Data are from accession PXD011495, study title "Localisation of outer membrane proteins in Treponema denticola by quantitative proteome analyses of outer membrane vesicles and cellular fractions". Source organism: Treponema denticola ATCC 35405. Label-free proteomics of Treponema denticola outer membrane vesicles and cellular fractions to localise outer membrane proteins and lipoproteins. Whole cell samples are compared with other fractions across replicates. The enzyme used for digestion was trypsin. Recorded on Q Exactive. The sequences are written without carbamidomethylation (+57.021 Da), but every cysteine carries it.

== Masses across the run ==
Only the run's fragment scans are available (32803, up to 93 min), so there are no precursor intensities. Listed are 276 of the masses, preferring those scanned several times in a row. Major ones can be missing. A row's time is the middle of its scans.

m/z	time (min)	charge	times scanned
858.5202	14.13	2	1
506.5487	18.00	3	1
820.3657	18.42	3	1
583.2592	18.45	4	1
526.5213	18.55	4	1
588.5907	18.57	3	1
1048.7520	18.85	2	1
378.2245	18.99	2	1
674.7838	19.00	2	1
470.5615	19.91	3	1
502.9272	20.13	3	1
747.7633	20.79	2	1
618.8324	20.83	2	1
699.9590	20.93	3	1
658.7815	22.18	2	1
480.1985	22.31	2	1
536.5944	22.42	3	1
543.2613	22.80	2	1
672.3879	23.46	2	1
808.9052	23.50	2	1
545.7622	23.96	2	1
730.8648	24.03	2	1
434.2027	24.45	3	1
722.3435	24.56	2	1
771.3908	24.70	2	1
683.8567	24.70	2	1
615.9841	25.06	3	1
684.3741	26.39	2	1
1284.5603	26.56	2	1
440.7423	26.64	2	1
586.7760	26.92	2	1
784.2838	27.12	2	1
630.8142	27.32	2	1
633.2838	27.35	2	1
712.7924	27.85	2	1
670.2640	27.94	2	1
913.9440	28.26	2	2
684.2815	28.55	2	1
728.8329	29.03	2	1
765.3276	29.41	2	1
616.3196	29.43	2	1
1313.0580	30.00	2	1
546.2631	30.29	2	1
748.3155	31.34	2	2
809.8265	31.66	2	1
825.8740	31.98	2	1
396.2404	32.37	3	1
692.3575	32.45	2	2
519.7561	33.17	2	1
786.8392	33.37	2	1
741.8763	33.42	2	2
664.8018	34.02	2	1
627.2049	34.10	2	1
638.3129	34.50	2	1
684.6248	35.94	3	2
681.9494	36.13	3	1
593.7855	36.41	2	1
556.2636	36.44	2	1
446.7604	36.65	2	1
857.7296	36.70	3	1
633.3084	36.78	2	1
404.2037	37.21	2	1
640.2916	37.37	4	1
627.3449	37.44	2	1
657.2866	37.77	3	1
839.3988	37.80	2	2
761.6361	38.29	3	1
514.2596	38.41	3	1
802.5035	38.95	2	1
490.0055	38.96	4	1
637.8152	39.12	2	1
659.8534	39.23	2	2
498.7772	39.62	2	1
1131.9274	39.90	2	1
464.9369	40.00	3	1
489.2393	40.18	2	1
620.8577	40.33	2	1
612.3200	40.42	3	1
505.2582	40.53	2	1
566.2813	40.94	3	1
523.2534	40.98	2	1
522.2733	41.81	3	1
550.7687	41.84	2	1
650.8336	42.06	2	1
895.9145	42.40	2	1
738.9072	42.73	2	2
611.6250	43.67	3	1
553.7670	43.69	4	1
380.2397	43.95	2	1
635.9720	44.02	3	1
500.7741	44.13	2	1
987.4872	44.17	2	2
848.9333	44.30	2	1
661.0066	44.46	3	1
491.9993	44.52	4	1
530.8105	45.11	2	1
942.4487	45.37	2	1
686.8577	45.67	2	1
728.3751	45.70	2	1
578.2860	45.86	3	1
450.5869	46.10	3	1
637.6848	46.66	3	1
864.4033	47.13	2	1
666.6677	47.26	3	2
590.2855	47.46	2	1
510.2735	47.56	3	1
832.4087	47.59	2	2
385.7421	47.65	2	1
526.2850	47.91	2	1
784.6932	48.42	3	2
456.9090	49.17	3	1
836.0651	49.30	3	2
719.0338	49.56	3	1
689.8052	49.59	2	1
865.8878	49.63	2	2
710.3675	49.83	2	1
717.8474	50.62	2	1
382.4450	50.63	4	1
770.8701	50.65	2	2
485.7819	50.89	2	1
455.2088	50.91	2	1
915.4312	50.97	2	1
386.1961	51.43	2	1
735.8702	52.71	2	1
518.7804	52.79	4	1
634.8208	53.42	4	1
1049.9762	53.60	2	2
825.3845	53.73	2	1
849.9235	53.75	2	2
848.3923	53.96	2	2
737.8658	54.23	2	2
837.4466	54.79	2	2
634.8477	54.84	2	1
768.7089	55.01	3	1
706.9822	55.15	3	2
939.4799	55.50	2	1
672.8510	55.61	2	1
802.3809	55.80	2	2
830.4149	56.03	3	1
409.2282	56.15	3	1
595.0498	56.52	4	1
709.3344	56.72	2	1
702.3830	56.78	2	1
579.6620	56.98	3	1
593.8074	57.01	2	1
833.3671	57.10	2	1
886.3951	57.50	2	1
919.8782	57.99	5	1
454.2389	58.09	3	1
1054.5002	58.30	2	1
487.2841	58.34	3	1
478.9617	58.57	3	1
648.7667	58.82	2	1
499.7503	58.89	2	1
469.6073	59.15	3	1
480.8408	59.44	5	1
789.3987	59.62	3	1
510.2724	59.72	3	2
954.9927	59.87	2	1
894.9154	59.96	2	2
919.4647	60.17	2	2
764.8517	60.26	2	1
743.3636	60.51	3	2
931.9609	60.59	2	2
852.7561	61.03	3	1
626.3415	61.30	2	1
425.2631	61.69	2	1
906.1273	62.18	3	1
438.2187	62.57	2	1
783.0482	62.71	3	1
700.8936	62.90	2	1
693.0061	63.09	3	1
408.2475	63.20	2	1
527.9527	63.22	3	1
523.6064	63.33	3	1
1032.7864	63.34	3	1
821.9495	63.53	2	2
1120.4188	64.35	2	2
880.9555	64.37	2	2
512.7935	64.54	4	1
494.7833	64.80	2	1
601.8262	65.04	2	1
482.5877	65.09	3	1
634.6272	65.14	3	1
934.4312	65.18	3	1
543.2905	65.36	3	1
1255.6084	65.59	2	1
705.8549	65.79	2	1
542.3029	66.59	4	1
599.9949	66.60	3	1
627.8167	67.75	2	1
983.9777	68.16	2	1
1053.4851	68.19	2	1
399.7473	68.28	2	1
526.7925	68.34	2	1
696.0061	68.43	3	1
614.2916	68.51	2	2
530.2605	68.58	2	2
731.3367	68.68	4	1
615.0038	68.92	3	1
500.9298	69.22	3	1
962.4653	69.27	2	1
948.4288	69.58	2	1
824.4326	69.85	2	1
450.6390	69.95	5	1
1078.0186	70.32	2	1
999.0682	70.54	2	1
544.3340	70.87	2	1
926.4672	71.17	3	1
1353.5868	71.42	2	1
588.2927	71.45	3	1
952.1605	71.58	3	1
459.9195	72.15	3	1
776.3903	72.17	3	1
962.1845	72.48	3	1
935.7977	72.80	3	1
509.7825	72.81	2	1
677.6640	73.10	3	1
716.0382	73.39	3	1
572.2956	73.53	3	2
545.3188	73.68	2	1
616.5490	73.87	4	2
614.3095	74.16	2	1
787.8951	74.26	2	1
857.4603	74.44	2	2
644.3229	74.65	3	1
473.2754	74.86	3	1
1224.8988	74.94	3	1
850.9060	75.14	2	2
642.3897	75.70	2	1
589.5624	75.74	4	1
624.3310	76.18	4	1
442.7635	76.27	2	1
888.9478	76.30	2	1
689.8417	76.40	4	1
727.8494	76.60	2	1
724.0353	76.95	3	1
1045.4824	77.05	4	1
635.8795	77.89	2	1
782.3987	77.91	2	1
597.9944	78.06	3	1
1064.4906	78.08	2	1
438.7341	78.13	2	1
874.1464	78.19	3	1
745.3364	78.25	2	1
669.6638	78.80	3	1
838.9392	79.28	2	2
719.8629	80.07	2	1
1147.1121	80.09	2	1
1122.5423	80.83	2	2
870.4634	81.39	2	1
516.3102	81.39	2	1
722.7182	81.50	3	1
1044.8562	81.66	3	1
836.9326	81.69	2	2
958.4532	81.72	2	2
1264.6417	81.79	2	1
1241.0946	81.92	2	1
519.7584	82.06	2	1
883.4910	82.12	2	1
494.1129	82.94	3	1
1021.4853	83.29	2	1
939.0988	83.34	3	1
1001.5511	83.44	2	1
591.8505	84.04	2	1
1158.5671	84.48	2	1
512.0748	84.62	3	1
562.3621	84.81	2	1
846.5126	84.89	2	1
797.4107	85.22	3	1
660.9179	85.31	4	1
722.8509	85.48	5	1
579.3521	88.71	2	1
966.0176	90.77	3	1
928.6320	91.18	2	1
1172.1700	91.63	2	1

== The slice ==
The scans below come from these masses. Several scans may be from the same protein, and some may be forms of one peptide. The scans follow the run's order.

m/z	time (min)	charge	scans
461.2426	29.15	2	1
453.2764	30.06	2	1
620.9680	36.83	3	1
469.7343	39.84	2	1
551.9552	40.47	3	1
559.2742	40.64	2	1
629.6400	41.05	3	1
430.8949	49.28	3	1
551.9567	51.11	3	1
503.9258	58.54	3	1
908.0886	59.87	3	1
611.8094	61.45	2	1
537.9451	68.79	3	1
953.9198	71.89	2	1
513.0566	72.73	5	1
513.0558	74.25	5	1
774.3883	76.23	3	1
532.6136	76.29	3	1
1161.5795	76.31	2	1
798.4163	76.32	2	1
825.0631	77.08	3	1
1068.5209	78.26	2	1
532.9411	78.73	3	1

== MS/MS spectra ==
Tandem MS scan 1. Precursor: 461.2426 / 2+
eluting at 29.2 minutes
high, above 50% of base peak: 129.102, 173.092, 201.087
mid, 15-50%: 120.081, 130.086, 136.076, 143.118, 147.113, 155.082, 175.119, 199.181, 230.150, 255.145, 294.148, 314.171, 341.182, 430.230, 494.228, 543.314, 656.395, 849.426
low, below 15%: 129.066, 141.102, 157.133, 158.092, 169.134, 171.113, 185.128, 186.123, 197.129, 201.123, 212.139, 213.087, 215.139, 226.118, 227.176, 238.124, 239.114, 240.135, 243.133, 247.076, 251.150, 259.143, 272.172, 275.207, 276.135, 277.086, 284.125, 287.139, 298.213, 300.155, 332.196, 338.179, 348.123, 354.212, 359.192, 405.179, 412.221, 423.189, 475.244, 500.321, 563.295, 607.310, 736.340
Peaks accounted for:
147.113 → y1 +K
294.148 → y2 +M(+15.99)
423.189 → y3 +E
494.228 → y4 +A
607.310 → y5 +I
201.087 → b2 +AE
314.171 → b3 +I
129.102 → y1-H2O
130.086 → y1-NH3
230.150 → y2-CH4SO
276.135 → y2-H2O
359.192 → y3-CH4SO
405.179 → y3-H2O
430.230 → y4-CH4SO
543.314 → y5-CH4SO
656.395 → y6-CH4SO
173.092 → a2
298.213 → internal IIA
348.123 → internal AEM(+15.99)
Top hit: AEIIAEM(+15.99)K at M+1, 0.99

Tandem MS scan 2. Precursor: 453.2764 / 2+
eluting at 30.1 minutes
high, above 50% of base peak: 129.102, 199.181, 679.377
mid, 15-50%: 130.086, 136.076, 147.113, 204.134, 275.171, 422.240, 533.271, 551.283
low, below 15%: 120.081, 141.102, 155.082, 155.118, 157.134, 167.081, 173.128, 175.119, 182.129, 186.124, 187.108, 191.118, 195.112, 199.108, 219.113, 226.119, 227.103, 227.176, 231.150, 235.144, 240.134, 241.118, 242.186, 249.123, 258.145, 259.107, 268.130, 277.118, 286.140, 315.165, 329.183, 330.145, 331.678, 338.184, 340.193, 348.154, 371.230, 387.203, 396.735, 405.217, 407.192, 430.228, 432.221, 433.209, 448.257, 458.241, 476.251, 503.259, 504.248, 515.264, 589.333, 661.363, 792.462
Peaks accounted for:
147.113 → y1 +K
204.134 → y2 +G
275.171 → y3 +A
422.240 → y4 +F
551.283 → y5 +E
679.377 → y6 +K
340.193 → y6++
792.462 → y7 +I
396.735 → y7++
227.176 → b2 +II
129.102 → y1-H2O
130.086 → y1-NH3
186.124 → y2-H2O
187.108 → y2-NH3
258.145 → y3-NH3
405.217 → y4-NH3
533.271 → y5-H2O
661.363 → y6-H2O
331.678 → y6-NH3++
199.181 → a2
191.118 → internal FA-CO
219.113 → internal FA
242.186 → internal IK
249.123 → internal EF-CO
259.107 → internal EF-H2O
277.118 → internal EF
330.145 → internal EFA-H2O
348.154 → internal EFA
371.230 → internal IKE
476.251 → internal KEFA
120.081 → imm(F)
Top hit: IIKEFAGK, 0.99

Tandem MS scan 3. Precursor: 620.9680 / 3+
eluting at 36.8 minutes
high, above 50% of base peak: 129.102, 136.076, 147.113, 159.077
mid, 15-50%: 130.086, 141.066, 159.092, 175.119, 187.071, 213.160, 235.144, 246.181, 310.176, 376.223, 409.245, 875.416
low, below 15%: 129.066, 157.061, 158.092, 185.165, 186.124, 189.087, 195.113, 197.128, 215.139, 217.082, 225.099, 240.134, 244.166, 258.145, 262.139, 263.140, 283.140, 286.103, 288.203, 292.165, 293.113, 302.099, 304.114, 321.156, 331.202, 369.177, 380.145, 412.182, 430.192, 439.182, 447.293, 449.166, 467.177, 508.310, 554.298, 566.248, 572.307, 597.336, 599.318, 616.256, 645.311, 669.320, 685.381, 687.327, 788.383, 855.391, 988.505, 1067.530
Peaks accounted for:
147.113 → y1 +K
310.176 → y2 +Y
409.245 → y3 +V
572.307 → y4 +Y
788.383 → y6 +SE
875.416 → y7 +S
988.505 → y8 +I
187.071 → b2 +DA
302.099 → b3 +D
616.256 → b6 +GKE
129.102 → y1-H2O
130.086 → y1-NH3
292.165 → y2-H2O
554.298 → y4-H2O
855.391 → b8-H2O
159.077 → a2
186.124 → internal GK
189.087 → internal SE-CO
217.082 → internal SE
235.144 → internal YV-CO
240.134 → internal KE-H2O
258.145 → internal KE
263.140 → internal YV
286.103 → internal SSE-H2O
293.113 → internal EY
304.114 → internal SSE
380.145 → internal SEY
430.192 → internal DGKE
467.177 → internal SSEY
136.076 → imm(Y)
Top hit: DADGKEKEISSEYVYK, 0.99

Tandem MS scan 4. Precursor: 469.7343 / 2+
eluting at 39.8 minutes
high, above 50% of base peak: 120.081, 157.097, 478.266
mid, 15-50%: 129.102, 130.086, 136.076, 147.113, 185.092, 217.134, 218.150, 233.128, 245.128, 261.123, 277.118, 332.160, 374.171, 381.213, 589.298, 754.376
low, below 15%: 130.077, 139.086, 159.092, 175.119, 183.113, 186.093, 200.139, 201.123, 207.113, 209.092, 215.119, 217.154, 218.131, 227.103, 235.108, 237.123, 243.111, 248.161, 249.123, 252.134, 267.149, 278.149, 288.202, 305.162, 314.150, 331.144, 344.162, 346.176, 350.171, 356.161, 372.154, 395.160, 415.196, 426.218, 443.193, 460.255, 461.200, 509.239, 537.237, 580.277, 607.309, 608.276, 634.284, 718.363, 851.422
Peaks accounted for:
147.113 → y1 +K
218.150 → y2 +A
381.213 → y3 +Y
478.266 → y4 +P
607.309 → y5 +E
754.376 → y6 +F
851.422 → y7 +P
426.218 → y7++
185.092 → b2 +SP
332.160 → b3 +F
461.200 → b4 +E
129.102 → y1-H2O
130.086 → y1-NH3
200.139 → y2-H2O
201.123 → y2-NH3
460.255 → y4-H2O
589.298 → y5-H2O
314.150 → b3-H2O
443.193 → b4-H2O
157.097 → a2
207.113 → internal YA-CO
209.092 → internal EP-H2O
217.134 → internal PF-CO
227.103 → internal EP
233.128 → internal PY-CO
235.108 → internal YA
245.128 → internal PF
249.123 → internal FE-CO
261.123 → internal PY
277.118 → internal FE
356.161 → internal PFE-H2O
374.171 → internal PFE
537.237 → internal FEPY
634.284 → internal PFEPY
120.081 → imm(F)
136.076 → imm(Y)
186.093 → b2 iso1
Top hit: SPFEPYAK, 0.99

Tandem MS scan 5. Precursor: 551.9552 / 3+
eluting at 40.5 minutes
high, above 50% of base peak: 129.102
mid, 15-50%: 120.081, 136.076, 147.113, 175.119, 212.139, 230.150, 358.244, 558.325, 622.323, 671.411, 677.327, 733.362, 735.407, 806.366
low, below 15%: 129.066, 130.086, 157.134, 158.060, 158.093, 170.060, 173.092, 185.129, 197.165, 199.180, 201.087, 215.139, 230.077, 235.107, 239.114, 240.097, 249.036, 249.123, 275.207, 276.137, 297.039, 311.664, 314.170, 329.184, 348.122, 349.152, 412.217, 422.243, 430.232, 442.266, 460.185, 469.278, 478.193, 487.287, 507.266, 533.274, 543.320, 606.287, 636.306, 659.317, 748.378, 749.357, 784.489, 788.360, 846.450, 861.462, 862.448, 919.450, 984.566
Peaks accounted for:
147.113 → y1 +K
275.207 → y2 +K
422.243 → y3 +M(+15.99)
622.323 → y5 +AE
311.664 → y5++
735.407 → y6 +I
230.077 → b3 +GGD
478.193 → b5 +FT
606.287 → b6 +K
677.327 → b7 +A
806.366 → b8 +E
919.450 → b9 +I
129.102 → y1-H2O
130.086 → y1-NH3
358.244 → y3-CH4SO
487.287 → y4-CH4SO
533.274 → y4-H2O
558.325 → y5-CH4SO
671.411 → y6-CH4SO
784.489 → y7-CH4SO
984.566 → y9-CH4SO
460.185 → b5-H2O
659.317 → b7-H2O
788.360 → b8-H2O
314.170 → internal AEI
329.184 → internal KAE
348.122 → internal AEM(+15.99)
430.232 → internal TKAE
442.266 → internal KAEI
120.081 → imm(F)
Top hit: GGDFTKAEIIAEM(+15.99)KK, 0.99

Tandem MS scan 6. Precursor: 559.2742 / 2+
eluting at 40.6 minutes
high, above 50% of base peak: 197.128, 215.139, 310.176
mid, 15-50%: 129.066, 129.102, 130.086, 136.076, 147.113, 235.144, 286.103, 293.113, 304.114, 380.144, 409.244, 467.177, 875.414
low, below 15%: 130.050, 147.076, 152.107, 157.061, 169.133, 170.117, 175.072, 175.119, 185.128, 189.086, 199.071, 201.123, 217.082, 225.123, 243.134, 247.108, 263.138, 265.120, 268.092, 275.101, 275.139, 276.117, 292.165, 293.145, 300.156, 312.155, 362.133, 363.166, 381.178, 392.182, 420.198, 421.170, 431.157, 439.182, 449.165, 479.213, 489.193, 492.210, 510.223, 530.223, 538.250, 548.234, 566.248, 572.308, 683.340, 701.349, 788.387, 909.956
Relative to scan 3, the neutral mass is about 743.35 Da lighter. Recurring here: that scan's y1, y2, y3, y4, y6 and y7.
Peaks accounted for:
147.113 → y1 +K
310.176 → y2 +Y
409.244 → y3 +V
572.308 → y4 +Y
701.349 → y5 +E
788.387 → y6 +S
875.414 → y7 +S
243.134 → b2 +EI
129.102 → y1-H2O
130.086 → y1-NH3
292.165 → y2-H2O
683.340 → y5-H2O
225.123 → b2-H2O
312.155 → b3-H2O
215.139 → a2
147.076 → internal SS-CO
157.061 → internal SS-H2O
175.072 → internal SS
189.086 → internal SE-CO
199.071 → internal SE-H2O
201.123 → internal IS
217.082 → internal SE
235.144 → internal YV-CO
263.138 → internal YV
265.120 → internal EY-CO
275.101 → internal EY-H2O
286.103 → internal SSE-H2O
293.113 → internal EY
304.114 → internal SSE
362.133 → internal SEY-H2O
380.144 → internal SEY
392.182 → internal EYV
467.177 → internal SSEY
479.213 → internal SEYV
136.076 → imm(Y)
Top hit: EISSEYVYK, 0.99

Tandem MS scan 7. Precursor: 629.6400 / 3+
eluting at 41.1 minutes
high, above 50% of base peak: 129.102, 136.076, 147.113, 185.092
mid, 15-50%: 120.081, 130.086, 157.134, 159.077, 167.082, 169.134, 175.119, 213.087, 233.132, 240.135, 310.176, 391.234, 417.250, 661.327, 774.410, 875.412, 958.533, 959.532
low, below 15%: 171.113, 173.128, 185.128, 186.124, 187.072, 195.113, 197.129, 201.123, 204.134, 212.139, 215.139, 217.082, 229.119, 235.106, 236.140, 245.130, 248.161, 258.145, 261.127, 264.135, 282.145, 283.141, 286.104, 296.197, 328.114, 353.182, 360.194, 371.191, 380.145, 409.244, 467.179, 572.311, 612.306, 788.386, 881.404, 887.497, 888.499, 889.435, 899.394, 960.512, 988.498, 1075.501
Against scan 3, the neutral mass is about 26.02 Da heavier. Shared peaks include scan 3's y1, y2, y3, y4, y6, y7 and y8. Shifted by that mass: that scan's b2 to 213.087, b3 to 328.114.
Peaks accounted for:
147.113 → y1 +K
310.176 → y2 +Y
409.244 → y3 +V
572.311 → y4 +Y
788.386 → y6 +SE
875.412 → y7 +S
988.498 → y8 +I
213.087 → b2 +(+26.02)-DA
328.114 → b3 +D
129.102 → y1-H2O
130.086 → y1-NH3
391.234 → y3-H2O
881.404 → b8-H2O
185.092 → a2
380.145 → internal SEY
467.179 → internal SSEY
136.076 → imm(Y)
Top hit: (+26.02)-DADGKEKEISSEYVYK, 0.85

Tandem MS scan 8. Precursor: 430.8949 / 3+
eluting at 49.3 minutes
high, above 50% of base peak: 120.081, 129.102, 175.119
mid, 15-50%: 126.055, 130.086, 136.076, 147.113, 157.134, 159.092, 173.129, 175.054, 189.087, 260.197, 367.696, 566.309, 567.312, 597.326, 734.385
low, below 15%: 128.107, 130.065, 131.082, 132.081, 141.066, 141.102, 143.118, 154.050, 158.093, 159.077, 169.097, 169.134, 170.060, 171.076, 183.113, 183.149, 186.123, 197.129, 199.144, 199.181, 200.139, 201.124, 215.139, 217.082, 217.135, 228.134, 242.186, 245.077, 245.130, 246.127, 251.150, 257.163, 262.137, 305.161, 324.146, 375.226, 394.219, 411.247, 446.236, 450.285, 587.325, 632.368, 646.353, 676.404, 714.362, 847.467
Peaks accounted for:
175.119 → y1 +R
411.247 → y3 +HV
597.326 → y4 +W
734.385 → y5 +H
367.696 → y5++
847.467 → y6 +L
217.082 → b2 +SE
158.093 → y1-NH3
257.163 → y2-NH3
394.219 → y3-NH3
189.087 → a2
228.134 → internal GGL
159.092 → imm(W)
Top hit: SEGGLLHWHVR, 0.99

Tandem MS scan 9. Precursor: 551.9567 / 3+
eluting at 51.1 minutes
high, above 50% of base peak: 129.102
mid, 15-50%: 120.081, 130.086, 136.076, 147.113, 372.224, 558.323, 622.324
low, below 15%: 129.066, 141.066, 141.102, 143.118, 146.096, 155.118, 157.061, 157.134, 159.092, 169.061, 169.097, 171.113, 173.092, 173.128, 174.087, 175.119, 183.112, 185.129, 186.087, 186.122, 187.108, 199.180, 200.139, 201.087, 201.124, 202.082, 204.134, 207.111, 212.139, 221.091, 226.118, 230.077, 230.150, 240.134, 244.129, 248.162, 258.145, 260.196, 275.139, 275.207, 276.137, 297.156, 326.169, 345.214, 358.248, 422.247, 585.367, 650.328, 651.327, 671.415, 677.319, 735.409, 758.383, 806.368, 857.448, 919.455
The same precursor as scan 5, but 11 min later. Shared peaks include scan 5's b7, b8, b9, y1, y2, y3, y5 and y6.
Peaks accounted for:
147.113 → y1 +K
275.207 → y2 +K
422.247 → y3 +M(+15.99)
622.324 → y5 +AE
735.409 → y6 +I
230.077 → b3 +GGD
677.319 → b7
806.368 → b8 +E
919.455 → b9 +I
129.102 → y1-H2O
130.086 → y1-NH3
358.248 → y3-CH4SO
558.323 → y5-CH4SO
202.082 → a3
120.081 → imm(F)
Top hit: GGDFTKAEIIAEM(+15.99)KK, 0.99

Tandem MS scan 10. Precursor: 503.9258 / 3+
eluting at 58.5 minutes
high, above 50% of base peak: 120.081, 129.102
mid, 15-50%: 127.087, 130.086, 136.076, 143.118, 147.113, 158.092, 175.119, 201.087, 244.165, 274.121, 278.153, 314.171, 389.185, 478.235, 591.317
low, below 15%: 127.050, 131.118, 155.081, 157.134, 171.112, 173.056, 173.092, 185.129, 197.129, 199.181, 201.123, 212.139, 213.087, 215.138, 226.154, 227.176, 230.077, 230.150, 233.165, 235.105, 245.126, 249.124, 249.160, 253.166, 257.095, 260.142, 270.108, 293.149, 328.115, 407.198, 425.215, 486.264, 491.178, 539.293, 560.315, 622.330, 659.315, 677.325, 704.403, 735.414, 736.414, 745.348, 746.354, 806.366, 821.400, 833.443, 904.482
Against scan 5, the neutral mass is about 144.09 Da lighter. The peaks in common include scan 5's b3, b7, b8 and y1. Moved by the same mass: that scan's y3 to 278.153 (y2 here), y5 to 478.235 (y4 here), y6 to 591.317 (y5 here).
Peaks accounted for:
147.113 → y1 +K
278.153 → y2 +M
407.198 → y3 +E
478.235 → y4 +A
591.317 → y5 +I
704.403 → y6 +I
833.443 → y7 +E
904.482 → y8 +A
230.077 → b3 +GGD
677.325 → b7
806.366 → b8 +E
129.102 → y1-H2O
130.086 → y1-NH3
260.142 → y2-H2O
389.185 → y3-H2O
659.315 → b7-H2O
314.171 → internal AEI
120.081 → imm(F)
Top hit: GGDFTKAEIIAEMK, 0.99

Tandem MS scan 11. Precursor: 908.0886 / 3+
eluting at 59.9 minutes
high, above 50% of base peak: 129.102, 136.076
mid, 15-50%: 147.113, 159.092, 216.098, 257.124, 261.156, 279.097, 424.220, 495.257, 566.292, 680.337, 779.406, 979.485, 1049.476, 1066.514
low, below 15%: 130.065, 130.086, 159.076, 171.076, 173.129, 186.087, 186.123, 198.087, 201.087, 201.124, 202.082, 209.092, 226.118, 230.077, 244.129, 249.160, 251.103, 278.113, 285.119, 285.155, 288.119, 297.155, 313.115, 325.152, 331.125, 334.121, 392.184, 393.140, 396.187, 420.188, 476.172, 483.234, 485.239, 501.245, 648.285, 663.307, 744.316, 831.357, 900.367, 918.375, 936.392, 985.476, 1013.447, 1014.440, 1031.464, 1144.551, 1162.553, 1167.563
Peaks accounted for:
147.113 → y1 +K
261.156 → y2 +N
424.220 → y3 +Y
495.257 → y4 +A
566.292 → y5 +A
680.337 → y6 +N
779.406 → y7 +V
979.485 → y9 +AE
1066.514 → y10 +S
1167.563 → y11 +T
501.245 → b4
648.285 → b5 +M(+15.99)
936.392 → b8 +NSS
1049.476 → b9 +L
1162.553 → b10 +I
663.307 → b11++ +Y
129.102 → y1-H2O
130.086 → y1-NH3
244.129 → y2-NH3
297.155 → b3-H2O
483.234 → b4-H2O
744.316 → b6-H2O
918.375 → b8-H2O
985.476 → b9-CH4SO
1031.464 → b9-H2O
1144.551 → b10-H2O
159.076 → a2
173.129 → internal SL-CO
186.087 → internal NA
186.123 → internal GK
198.087 → internal NT-H2O
201.087 → internal AE
201.124 → internal SL
202.082 → internal NS
216.098 → internal NT
230.077 → internal DN
251.103 → internal YD-CO
257.124 → internal NAA
278.113 → internal YN
279.097 → internal YD
285.155 → internal VNA
288.119 → internal SAE
313.115 → internal DNT-H2O
331.125 → internal DNT
334.121 → internal WM(+15.99)
392.184 → internal IYD
393.140 → internal YDN
420.188 → internal NAAY
136.076 → imm(Y)
159.092 → imm(W)
Top hit: EGKWM(+15.99)NSSLIYDNTSAEVNAAYNK at M+1, 0.98

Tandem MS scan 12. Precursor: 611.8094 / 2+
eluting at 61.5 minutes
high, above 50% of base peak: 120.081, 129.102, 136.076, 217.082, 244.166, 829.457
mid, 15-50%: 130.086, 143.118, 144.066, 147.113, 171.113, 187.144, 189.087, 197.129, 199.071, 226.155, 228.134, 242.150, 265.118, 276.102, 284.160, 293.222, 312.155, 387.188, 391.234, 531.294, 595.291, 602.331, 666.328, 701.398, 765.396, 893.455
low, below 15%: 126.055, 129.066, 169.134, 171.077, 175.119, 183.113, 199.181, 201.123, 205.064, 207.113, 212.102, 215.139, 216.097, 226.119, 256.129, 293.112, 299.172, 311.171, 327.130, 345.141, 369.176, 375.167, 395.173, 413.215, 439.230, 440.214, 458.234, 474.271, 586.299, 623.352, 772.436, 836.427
Peaks accounted for:
147.113 → y1 +K
244.166 → y2 +P
391.234 → y3 +F
595.291 → y5 +GM(+15.99)
666.328 → y6 +A
765.396 → y7 +V
836.427 → y8 +A
893.455 → y9 +G
217.082 → b2 +DT
387.188 → b4 +IG
129.102 → y1-H2O
130.086 → y1-NH3
226.155 → y2-H2O
474.271 → y4-CH4SO
531.294 → y5-CH4SO
602.331 → y6-CH4SO
701.398 → y7-CH4SO
772.436 → y8-CH4SO
829.457 → y9-CH4SO
199.071 → b2-H2O
312.155 → b3-H2O
369.176 → b4-H2O
440.214 → b5-H2O
189.087 → a2
129.066 → internal GA
143.118 → internal IG-CO
171.113 → internal IG
187.144 → internal TI-CO
197.129 → internal TI-H2O
205.064 → internal GM(+15.99)
215.139 → internal TI
228.134 → internal GAV
242.150 → internal IGA
276.102 → internal AGM(+15.99)
299.172 → internal GAVA
375.167 → internal VAGM(+15.99)
120.081 → imm(F)
Top hit: DTIGAVAGM(+15.99)FPK, 0.99

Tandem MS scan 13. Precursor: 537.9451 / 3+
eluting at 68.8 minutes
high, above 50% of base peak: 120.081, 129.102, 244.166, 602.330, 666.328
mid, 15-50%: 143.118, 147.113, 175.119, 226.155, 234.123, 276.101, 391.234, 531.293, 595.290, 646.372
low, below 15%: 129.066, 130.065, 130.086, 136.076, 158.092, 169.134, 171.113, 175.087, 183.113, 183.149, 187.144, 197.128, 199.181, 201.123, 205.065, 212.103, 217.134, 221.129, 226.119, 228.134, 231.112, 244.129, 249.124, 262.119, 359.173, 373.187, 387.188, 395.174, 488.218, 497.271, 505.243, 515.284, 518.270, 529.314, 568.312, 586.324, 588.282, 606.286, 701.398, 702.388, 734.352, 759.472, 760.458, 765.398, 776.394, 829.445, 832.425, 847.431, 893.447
Compared with scan 12, this peptide measures about 389.21 Da heavier. Recurring here: that scan's y1, y2, y3, y5, y6, y7 and y9. Moved by the same mass: that scan's b2 to 606.286 (b5 here), b4 to 776.394 (b7 here).
Peaks accounted for:
147.113 → y1 +K
244.166 → y2 +P
391.234 → y3 +F
595.290 → y5 +GM(+15.99)
666.328 → y6 +A
765.398 → y7 +V
893.447 → y9 +GA
262.119 → b2 +NF
505.243 → b4 +KD
606.286 → b5 +T
776.394 → b7 +IG
847.431 → b8 +A
129.102 → y1-H2O
130.086 → y1-NH3
226.155 → y2-H2O
531.293 → y5-CH4SO
602.330 → y6-CH4SO
701.398 → y7-CH4SO
373.187 → b3-NH3
488.218 → b4-NH3
588.282 → b5-H2O
234.123 → a2
129.066 → internal GA
143.118 → internal IG-CO
171.113 → internal IG
205.065 → internal GM(+15.99)
228.134 → internal GAV
244.129 → internal KD
276.101 → internal AGM(+15.99)
387.188 → internal DTIG
120.081 → imm(F)
Top hit: NFKDTIGAVAGM(+15.99)FPK, 0.99

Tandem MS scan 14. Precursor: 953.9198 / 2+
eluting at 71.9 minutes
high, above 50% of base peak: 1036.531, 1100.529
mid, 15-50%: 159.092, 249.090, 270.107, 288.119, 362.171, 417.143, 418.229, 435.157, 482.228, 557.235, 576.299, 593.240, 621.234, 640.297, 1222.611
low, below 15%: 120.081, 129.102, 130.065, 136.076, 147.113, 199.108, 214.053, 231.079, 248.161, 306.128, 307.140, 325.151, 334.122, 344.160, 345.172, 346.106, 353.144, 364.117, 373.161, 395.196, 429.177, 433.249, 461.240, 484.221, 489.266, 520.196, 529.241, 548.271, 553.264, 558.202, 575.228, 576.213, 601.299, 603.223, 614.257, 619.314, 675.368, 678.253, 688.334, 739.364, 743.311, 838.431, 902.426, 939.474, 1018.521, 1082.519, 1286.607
Peaks accounted for:
147.113 → y1 +K
248.161 → y2 +T
395.196 → y3 +M(+15.99)
482.228 → y4 +S
553.264 → y5 +A
640.297 → y6 +S
739.364 → y7 +V
902.426 → y8 +Y
1100.529 → y10 +PT
1286.607 → y11 +W
288.119 → b3 +ADT
435.157 → b4 +M(+15.99)
621.234 → b5 +W
129.102 → y1-H2O
418.229 → y4-CH4SO
489.266 → y5-CH4SO
576.299 → y6-CH4SO
675.368 → y7-CH4SO
838.431 → y8-CH4SO
939.474 → y9-CH4SO
1036.531 → y10-CH4SO
1082.519 → y10-H2O
1222.611 → y11-CH4SO
270.107 → b3-H2O
417.143 → b4-H2O
557.235 → b5-CH4SO
603.223 → b5-H2O
743.311 → b6-CH4SO
593.240 → a5
344.160 → internal PTY-H2O
346.106 → internal DTM(+15.99)-H2O
362.171 → internal PTY
364.117 → internal DTM(+15.99)
461.240 → internal PTYV
548.271 → internal PTYVS
136.076 → imm(Y)
159.092 → imm(W)
Top hit: ADTM(+15.99)WWPTYVSASM(+15.99)TK, 0.99

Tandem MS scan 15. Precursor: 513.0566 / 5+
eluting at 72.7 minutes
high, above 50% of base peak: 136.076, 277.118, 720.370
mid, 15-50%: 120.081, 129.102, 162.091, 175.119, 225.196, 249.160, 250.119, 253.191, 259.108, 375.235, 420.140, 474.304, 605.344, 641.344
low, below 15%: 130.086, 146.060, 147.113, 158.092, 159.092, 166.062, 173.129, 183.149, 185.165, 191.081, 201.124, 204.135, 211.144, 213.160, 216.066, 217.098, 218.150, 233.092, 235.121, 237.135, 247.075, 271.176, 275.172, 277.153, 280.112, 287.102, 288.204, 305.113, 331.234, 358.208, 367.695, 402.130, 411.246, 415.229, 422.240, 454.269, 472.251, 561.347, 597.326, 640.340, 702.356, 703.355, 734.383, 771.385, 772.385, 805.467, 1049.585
Compared with scan 8, this peptide measures about 1270.58 Da heavier. Recurring here: that scan's y1, y3, y4, y5 and y5++.
Peaks accounted for:
175.119 → y1 +R
411.246 → y3 +HV
597.326 → y4 +W
734.383 → y5 +H
367.695 → y5++
703.355 → y12++
277.153 → b2 +YI
158.092 → y1-NH3
249.160 → a2
120.081 → imm(F)
136.076 → imm(Y)
159.092 → imm(W)
Top hit: YIICFPPHQDSEGGLLHWHVR, 0.90

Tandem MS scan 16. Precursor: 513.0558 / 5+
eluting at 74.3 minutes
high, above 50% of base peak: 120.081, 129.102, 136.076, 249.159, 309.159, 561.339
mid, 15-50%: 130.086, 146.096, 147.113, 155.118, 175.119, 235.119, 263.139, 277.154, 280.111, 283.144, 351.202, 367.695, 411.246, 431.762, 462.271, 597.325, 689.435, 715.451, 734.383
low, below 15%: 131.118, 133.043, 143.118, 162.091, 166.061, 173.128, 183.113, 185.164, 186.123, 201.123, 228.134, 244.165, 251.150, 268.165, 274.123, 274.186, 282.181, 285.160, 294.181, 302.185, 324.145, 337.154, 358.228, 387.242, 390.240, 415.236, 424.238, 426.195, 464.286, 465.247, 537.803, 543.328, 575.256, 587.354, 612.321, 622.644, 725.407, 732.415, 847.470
Same precursor as scan 15, but 2 min later. The peaks in common include that scan's b2, y1, y3, y4, y5 and y5++.
Peaks accounted for:
175.119 → y1 +R
274.186 → y2 +V
411.246 → y3 +H
597.325 → y4 +W
734.383 → y5 +H
367.695 → y5++
847.470 → y6 +L
424.238 → y6++
537.803 → y9++ +GGL
277.154 → b2 +YI
390.240 → b3 +I
249.159 → a2
228.134 → internal GGL
235.119 → internal PH
251.150 → internal LH
274.123 → internal IC
324.145 → internal HW
575.256 → internal PPHQD
120.081 → imm(F)
133.043 → imm(C(cam))
136.076 → imm(Y)
Top hit: YIICFPPHQDSEGGLLHWHVR, 0.90

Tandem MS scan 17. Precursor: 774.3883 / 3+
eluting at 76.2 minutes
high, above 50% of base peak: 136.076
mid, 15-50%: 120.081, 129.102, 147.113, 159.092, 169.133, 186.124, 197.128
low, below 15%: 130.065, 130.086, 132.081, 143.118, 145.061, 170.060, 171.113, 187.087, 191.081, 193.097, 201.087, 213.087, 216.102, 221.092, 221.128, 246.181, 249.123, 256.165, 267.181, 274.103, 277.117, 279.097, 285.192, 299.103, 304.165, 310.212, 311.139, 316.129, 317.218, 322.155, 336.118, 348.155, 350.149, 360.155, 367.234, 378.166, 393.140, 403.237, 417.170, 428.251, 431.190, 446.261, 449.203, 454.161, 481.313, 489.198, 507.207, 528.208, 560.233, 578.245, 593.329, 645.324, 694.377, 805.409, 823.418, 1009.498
Peaks accounted for:
147.113 → y1 +K
246.181 → y2 +V
317.218 → y3 +A
446.261 → y4 +E
593.329 → y5 +F
694.377 → y6 +T
823.418 → y7 +E
1009.498 → y8 +W
186.124 → b2 +GK
285.192 → b3 +V
481.313 → b5 +PV
129.102 → y1-H2O
130.086 → y1-NH3
428.251 → y4-H2O
805.409 → y7-H2O
267.181 → b3-H2O
143.118 → internal IG-CO
169.133 → internal VP-CO
171.113 → internal IG
193.097 → internal GY-CO
197.128 → internal VP
201.087 → internal EA
221.092 → internal GY
221.128 → internal TF-CO
249.123 → internal TF
277.117 → internal FE
279.097 → internal YD
310.212 → internal PVI
316.129 → internal WE
322.155 → internal YW-CO
336.118 → internal GYD
348.155 → internal FEA
350.149 → internal YW
360.155 → internal ETF-H2O
367.234 → internal PVIG
378.166 → internal ETF
393.140 → internal GYDG
449.203 → internal IGYD
507.207 → internal ETFE
645.324 → internal PVIGYD
120.081 → imm(F)
136.076 → imm(Y)
159.092 → imm(W)
Top hit: GKVPVIGYDGYYWETFEAVK, 0.99

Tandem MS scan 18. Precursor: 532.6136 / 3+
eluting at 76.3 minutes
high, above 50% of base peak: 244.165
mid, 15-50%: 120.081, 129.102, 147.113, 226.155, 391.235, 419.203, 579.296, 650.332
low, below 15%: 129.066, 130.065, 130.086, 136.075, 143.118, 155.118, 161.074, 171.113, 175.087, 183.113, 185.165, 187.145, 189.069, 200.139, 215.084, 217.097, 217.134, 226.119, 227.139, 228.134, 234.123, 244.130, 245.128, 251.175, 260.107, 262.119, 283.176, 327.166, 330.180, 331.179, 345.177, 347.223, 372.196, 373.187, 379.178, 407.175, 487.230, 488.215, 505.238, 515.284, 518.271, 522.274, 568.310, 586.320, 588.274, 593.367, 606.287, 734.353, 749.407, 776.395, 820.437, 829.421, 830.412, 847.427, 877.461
Against scan 13, this peptide measures about 15.99 Da lighter. The peaks in common include that scan's b2, b4, b5, b7, b8, y1, y2 and y3. Moved by the same mass: scan 13's y5 to 579.296, y6 to 650.332, y7 to 749.407, y9 to 877.461.
Peaks accounted for:
147.113 → y1 +K
244.165 → y2 +P
391.235 → y3 +F
522.274 → y4 +M
579.296 → y5 +G
650.332 → y6 +A
749.407 → y7 +V
820.437 → y8 +A
877.461 → y9 +G
262.119 → b2 +NF
505.238 → b4 +KD
606.287 → b5 +T
776.395 → b7 +IG
847.427 → b8 +A
129.102 → y1-H2O
130.086 → y1-NH3
226.155 → y2-H2O
227.139 → y2-NH3
373.187 → b3-NH3
487.230 → b4-H2O
488.215 → b4-NH3
588.274 → b5-H2O
829.421 → b8-H2O
234.123 → a2
129.066 → internal GA
143.118 → internal IG-CO
161.074 → internal GM-CO
171.113 → internal IG
189.069 → internal GM
217.134 → internal FP-CO
228.134 → internal GAV
244.130 → internal KD
245.128 → internal FP
260.107 → internal AGM
327.166 → internal KDT-H2O
345.177 → internal KDT
407.175 → internal AGMF
120.081 → imm(F)
Top hit: NFKDTIGAVAGMFPK, 0.99

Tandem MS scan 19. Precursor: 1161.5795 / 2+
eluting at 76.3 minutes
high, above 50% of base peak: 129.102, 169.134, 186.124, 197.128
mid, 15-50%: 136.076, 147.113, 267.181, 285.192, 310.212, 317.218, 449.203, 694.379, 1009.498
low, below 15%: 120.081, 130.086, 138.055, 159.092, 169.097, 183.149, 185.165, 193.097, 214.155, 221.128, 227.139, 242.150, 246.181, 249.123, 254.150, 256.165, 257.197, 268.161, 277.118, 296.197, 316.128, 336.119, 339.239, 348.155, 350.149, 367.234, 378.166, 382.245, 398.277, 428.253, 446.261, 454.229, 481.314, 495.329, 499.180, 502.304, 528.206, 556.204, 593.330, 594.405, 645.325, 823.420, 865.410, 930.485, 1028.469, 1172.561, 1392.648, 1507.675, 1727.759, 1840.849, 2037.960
Peaks accounted for:
147.113 → y1 +K
246.181 → y2 +V
317.218 → y3 +A
446.261 → y4 +E
593.330 → y5 +F
694.379 → y6 +T
823.420 → y7 +E
1009.498 → y8 +W
1172.561 → y9 +Y
1392.648 → y11 +GY
1507.675 → y12 +D
1727.759 → y14 +GY
1840.849 → y15 +I
186.124 → b2 +GK
285.192 → b3 +V
382.245 → b4 +P
481.314 → b5 +V
129.102 → y1-H2O
130.086 → y1-NH3
428.253 → y4-H2O
169.097 → b2-NH3
267.181 → b3-H2O
257.197 → a3
169.134 → internal VP-CO
197.128 → internal VP
221.128 → internal TF-CO
249.123 → internal TF
277.118 → internal FE
296.197 → internal VPV
310.212 → internal PVI
316.128 → internal WE
336.119 → internal GYD
348.155 → internal FEA
350.149 → internal YW
367.234 → internal PVIG
378.166 → internal ETF
449.203 → internal IGYD
499.180 → internal YDGY
645.325 → internal PVIGYD
120.081 → imm(F)
136.076 → imm(Y)
159.092 → imm(W)
Top hit: GKVPVIGYDGYYWETFEAVK at M+1, 0.99

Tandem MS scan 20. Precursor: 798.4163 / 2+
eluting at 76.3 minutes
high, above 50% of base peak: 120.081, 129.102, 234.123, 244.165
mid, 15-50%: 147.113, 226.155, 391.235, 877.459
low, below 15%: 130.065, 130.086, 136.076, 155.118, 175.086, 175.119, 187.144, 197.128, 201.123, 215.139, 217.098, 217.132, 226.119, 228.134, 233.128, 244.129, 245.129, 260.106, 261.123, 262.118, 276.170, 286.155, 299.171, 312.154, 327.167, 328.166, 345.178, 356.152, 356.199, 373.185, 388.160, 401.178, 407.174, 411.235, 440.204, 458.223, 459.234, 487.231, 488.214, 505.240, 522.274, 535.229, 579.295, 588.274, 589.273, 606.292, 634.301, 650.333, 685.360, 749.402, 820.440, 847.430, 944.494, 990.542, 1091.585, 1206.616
Same neutral mass as scan 18, in a different charge state and at about the same time. The peaks in common include that scan's y2, y3, y4, y5, y6, y7, y8 and y9.
Peaks accounted for:
147.113 → y1 +K
244.165 → y2 +P
391.235 → y3 +F
522.274 → y4 +M
579.295 → y5 +G
650.333 → y6 +A
749.402 → y7 +V
820.440 → y8 +A
877.459 → y9 +G
990.542 → y10 +I
1091.585 → y11 +T
1206.616 → y12 +D
262.118 → b2 +NF
505.240 → b4 +KD
606.292 → b5 +T
847.430 → b8 +IGA
129.102 → y1-H2O
130.086 → y1-NH3
226.155 → y2-H2O
373.185 → b3-NH3
487.231 → b4-H2O
488.214 → b4-NH3
588.274 → b5-H2O
234.123 → a2
187.144 → internal TI-CO
197.128 → internal TI-H2O
215.139 → internal TI
217.132 → internal FP-CO
228.134 → internal GAV
244.129 → internal KD
245.129 → internal FP
260.106 → internal AGM
276.170 → internal FK
299.171 → internal GAVA
327.167 → internal KDT-H2O
345.178 → internal KDT
407.174 → internal AGMF
120.081 → imm(F)
Top hit: NFKDTIGAVAGMFPK, 0.99

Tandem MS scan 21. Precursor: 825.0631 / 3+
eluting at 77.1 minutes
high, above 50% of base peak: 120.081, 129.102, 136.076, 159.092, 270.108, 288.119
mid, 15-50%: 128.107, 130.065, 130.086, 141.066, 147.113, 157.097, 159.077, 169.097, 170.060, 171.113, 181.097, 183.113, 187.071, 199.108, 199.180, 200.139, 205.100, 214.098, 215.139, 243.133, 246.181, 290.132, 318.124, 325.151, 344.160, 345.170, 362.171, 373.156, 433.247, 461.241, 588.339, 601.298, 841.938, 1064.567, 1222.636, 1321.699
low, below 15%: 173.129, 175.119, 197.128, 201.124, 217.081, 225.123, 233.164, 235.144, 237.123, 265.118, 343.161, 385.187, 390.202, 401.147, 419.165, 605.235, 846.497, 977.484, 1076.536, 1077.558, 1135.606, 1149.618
Peaks accounted for:
147.113 → y1 +K
246.181 → y2 +V
846.497 → y7
1064.567 → y9 +SM
1135.606 → y10 +A
1222.636 → y11 +S
1321.699 → y12 +V
841.938 → y15++ +PTY
187.071 → b2 +AD
288.119 → b3 +T
419.165 → b4 +M
605.235 → b5 +W
129.102 → y1-H2O
130.086 → y1-NH3
270.108 → b3-H2O
401.147 → b4-H2O
159.077 → a2
344.160 → internal PTY-H2O
362.171 → internal PTY
385.187 → internal WPT
461.241 → internal PTYV
136.076 → imm(Y)
159.092 → imm(W)
Top hit: ADTMWWPTYVSASMTKEELVK, 0.99

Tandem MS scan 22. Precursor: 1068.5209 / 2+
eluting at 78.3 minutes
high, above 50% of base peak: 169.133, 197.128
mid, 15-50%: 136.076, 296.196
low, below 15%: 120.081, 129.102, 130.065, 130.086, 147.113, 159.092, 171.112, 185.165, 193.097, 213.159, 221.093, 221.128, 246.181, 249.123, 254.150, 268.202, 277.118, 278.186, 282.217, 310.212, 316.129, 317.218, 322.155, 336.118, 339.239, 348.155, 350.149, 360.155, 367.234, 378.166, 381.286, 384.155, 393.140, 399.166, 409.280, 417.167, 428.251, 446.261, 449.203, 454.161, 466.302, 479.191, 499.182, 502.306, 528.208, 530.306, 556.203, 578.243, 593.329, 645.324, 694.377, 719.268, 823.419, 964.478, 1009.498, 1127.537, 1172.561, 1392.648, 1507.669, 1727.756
Relative to scan 17, this peptide measures about 185.12 Da lighter. Shared peaks include scan 17's y1, y2, y3, y4, y5, y6, y7 and y8. Shifted by that mass: that scan's b5 to 296.196 (b3 here).
Peaks accounted for:
147.113 → y1 +K
246.181 → y2 +V
317.218 → y3 +A
446.261 → y4 +E
593.329 → y5 +F
694.377 → y6 +T
823.419 → y7 +E
1009.498 → y8 +W
1172.561 → y9 +Y
1392.648 → y11 +GY
1507.669 → y12 +D
1727.756 → y14 +GY
197.128 → b2 +VP
296.196 → b3 +V
409.280 → b4 +I
466.302 → b5 +G
964.478 → b9
1127.537 → b10 +Y
129.102 → y1-H2O
130.086 → y1-NH3
428.251 → y4-H2O
278.186 → b3-H2O
169.133 → a2
268.202 → a3
381.286 → a4
171.112 → internal IG
185.165 → internal VI-CO
193.097 → internal GY-CO
213.159 → internal VI
221.093 → internal GY
221.128 → internal TF-CO
249.123 → internal TF
277.118 → internal FE
310.212 → internal PVI
316.129 → internal WE
322.155 → internal YW-CO
336.118 → internal GYD
348.155 → internal FEA
350.149 → internal YW
360.155 → internal ETF-H2O
367.234 → internal PVIG
378.166 → internal ETF
384.155 → internal GYY
393.140 → internal GYDG
449.203 → internal IGYD
479.191 → internal YWE
499.182 → internal YDGY
645.324 → internal PVIGYD
120.081 → imm(F)
136.076 → imm(Y)
159.092 → imm(W)
Top hit: VPVIGYDGYYWETFEAVK, 0.99

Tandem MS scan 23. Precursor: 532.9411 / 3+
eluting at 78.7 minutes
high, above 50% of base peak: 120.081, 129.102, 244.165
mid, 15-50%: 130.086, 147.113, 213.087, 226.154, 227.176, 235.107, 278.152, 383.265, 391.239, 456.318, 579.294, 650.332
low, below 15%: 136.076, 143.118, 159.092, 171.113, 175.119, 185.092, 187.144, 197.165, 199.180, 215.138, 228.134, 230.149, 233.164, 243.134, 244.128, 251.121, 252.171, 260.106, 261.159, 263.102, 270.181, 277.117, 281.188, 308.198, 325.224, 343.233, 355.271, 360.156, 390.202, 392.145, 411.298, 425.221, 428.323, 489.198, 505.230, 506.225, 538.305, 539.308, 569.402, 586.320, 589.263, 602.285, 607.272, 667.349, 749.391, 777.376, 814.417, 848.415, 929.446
Compared with scan 18, this peptide measures about 0.98 Da heavier. Recurring here: scan 18's y1, y2, y5 and y6. Moved by the same mass: scan 18's b2 to 263.102, b4 to 506.225, b5 to 607.272, b7 to 777.376, b8 to 848.415.
Peaks accounted for:
147.113 → y1 +K
244.165 → y2 +P
579.294 → y5 +GMF
650.332 → y6 +A
263.102 → b2 +N(+0.98)F
506.225 → b4 +KD
607.272 → b5 +T
777.376 → b7 +IG
848.415 → b8 +A
129.102 → y1-H2O
130.086 → y1-NH3
226.154 → y2-H2O
489.198 → b4-NH3
589.263 → b5-H2O
235.107 → a2
143.118 → internal IG-CO
171.113 → internal IG
187.144 → internal TI-CO
215.138 → internal TI
228.134 → internal GAV
244.128 → internal KD
260.106 → internal AGM
120.081 → imm(F)
Top hit: N(+0.98)FKDTIGAVAGMFPK, 0.98

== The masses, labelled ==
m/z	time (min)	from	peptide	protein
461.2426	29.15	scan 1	AEIIAEM(+15.99)K at M+1	hbpB
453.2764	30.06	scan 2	IIKEFAGK	hbpB
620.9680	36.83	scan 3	DADGKEKEISSEYVYK	hbpB
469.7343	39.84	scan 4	SPFEPYAK	hbpB
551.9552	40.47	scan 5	GGDFTKAEIIAEM(+15.99)KK	hbpB
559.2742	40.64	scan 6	EISSEYVYK	hbpB
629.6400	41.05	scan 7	(+26.02)-DADGKEKEISSEYVYK	hbpB
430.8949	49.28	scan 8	SEGGLLHWHVR	hbpB
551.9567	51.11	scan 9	GGDFTKAEIIAEM(+15.99)KK	hbpB
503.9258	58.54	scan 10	GGDFTKAEIIAEMK	hbpB
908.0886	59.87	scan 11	EGKWM(+15.99)NSSLIYDNTSAEVNAAYNK at M+1	hbpB
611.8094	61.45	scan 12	DTIGAVAGM(+15.99)FPK	hbpB
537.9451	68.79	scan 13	NFKDTIGAVAGM(+15.99)FPK	hbpB
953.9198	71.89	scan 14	ADTM(+15.99)WWPTYVSASM(+15.99)TK	hbpB
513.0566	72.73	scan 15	YIICFPPHQDSEGGLLHWHVR	hbpB
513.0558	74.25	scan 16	YIICFPPHQDSEGGLLHWHVR	hbpB
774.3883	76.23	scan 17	GKVPVIGYDGYYWETFEAVK	hbpB
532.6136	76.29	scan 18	NFKDTIGAVAGMFPK	hbpB
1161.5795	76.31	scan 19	GKVPVIGYDGYYWETFEAVK at M+1	hbpB
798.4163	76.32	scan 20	NFKDTIGAVAGMFPK	hbpB
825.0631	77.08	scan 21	ADTMWWPTYVSASMTKEELVK	hbpB
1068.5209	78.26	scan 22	VPVIGYDGYYWETFEAVK	hbpB
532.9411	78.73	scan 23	N(+0.98)FKDTIGAVAGMFPK	hbpB

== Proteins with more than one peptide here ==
- Scans 1, 2, 3, 4, 5, 6, 7, 8, 9, 10, 11, 12, 13, 14, 15, 16, 17, 18, 19, 20, 21, 22 and 23: 16 peptides of Hemin-binding protein B (hbpB, Q73L11). These scans cover residues 109-144, 154-174, 186-261 and 265-279 of its 403 residues.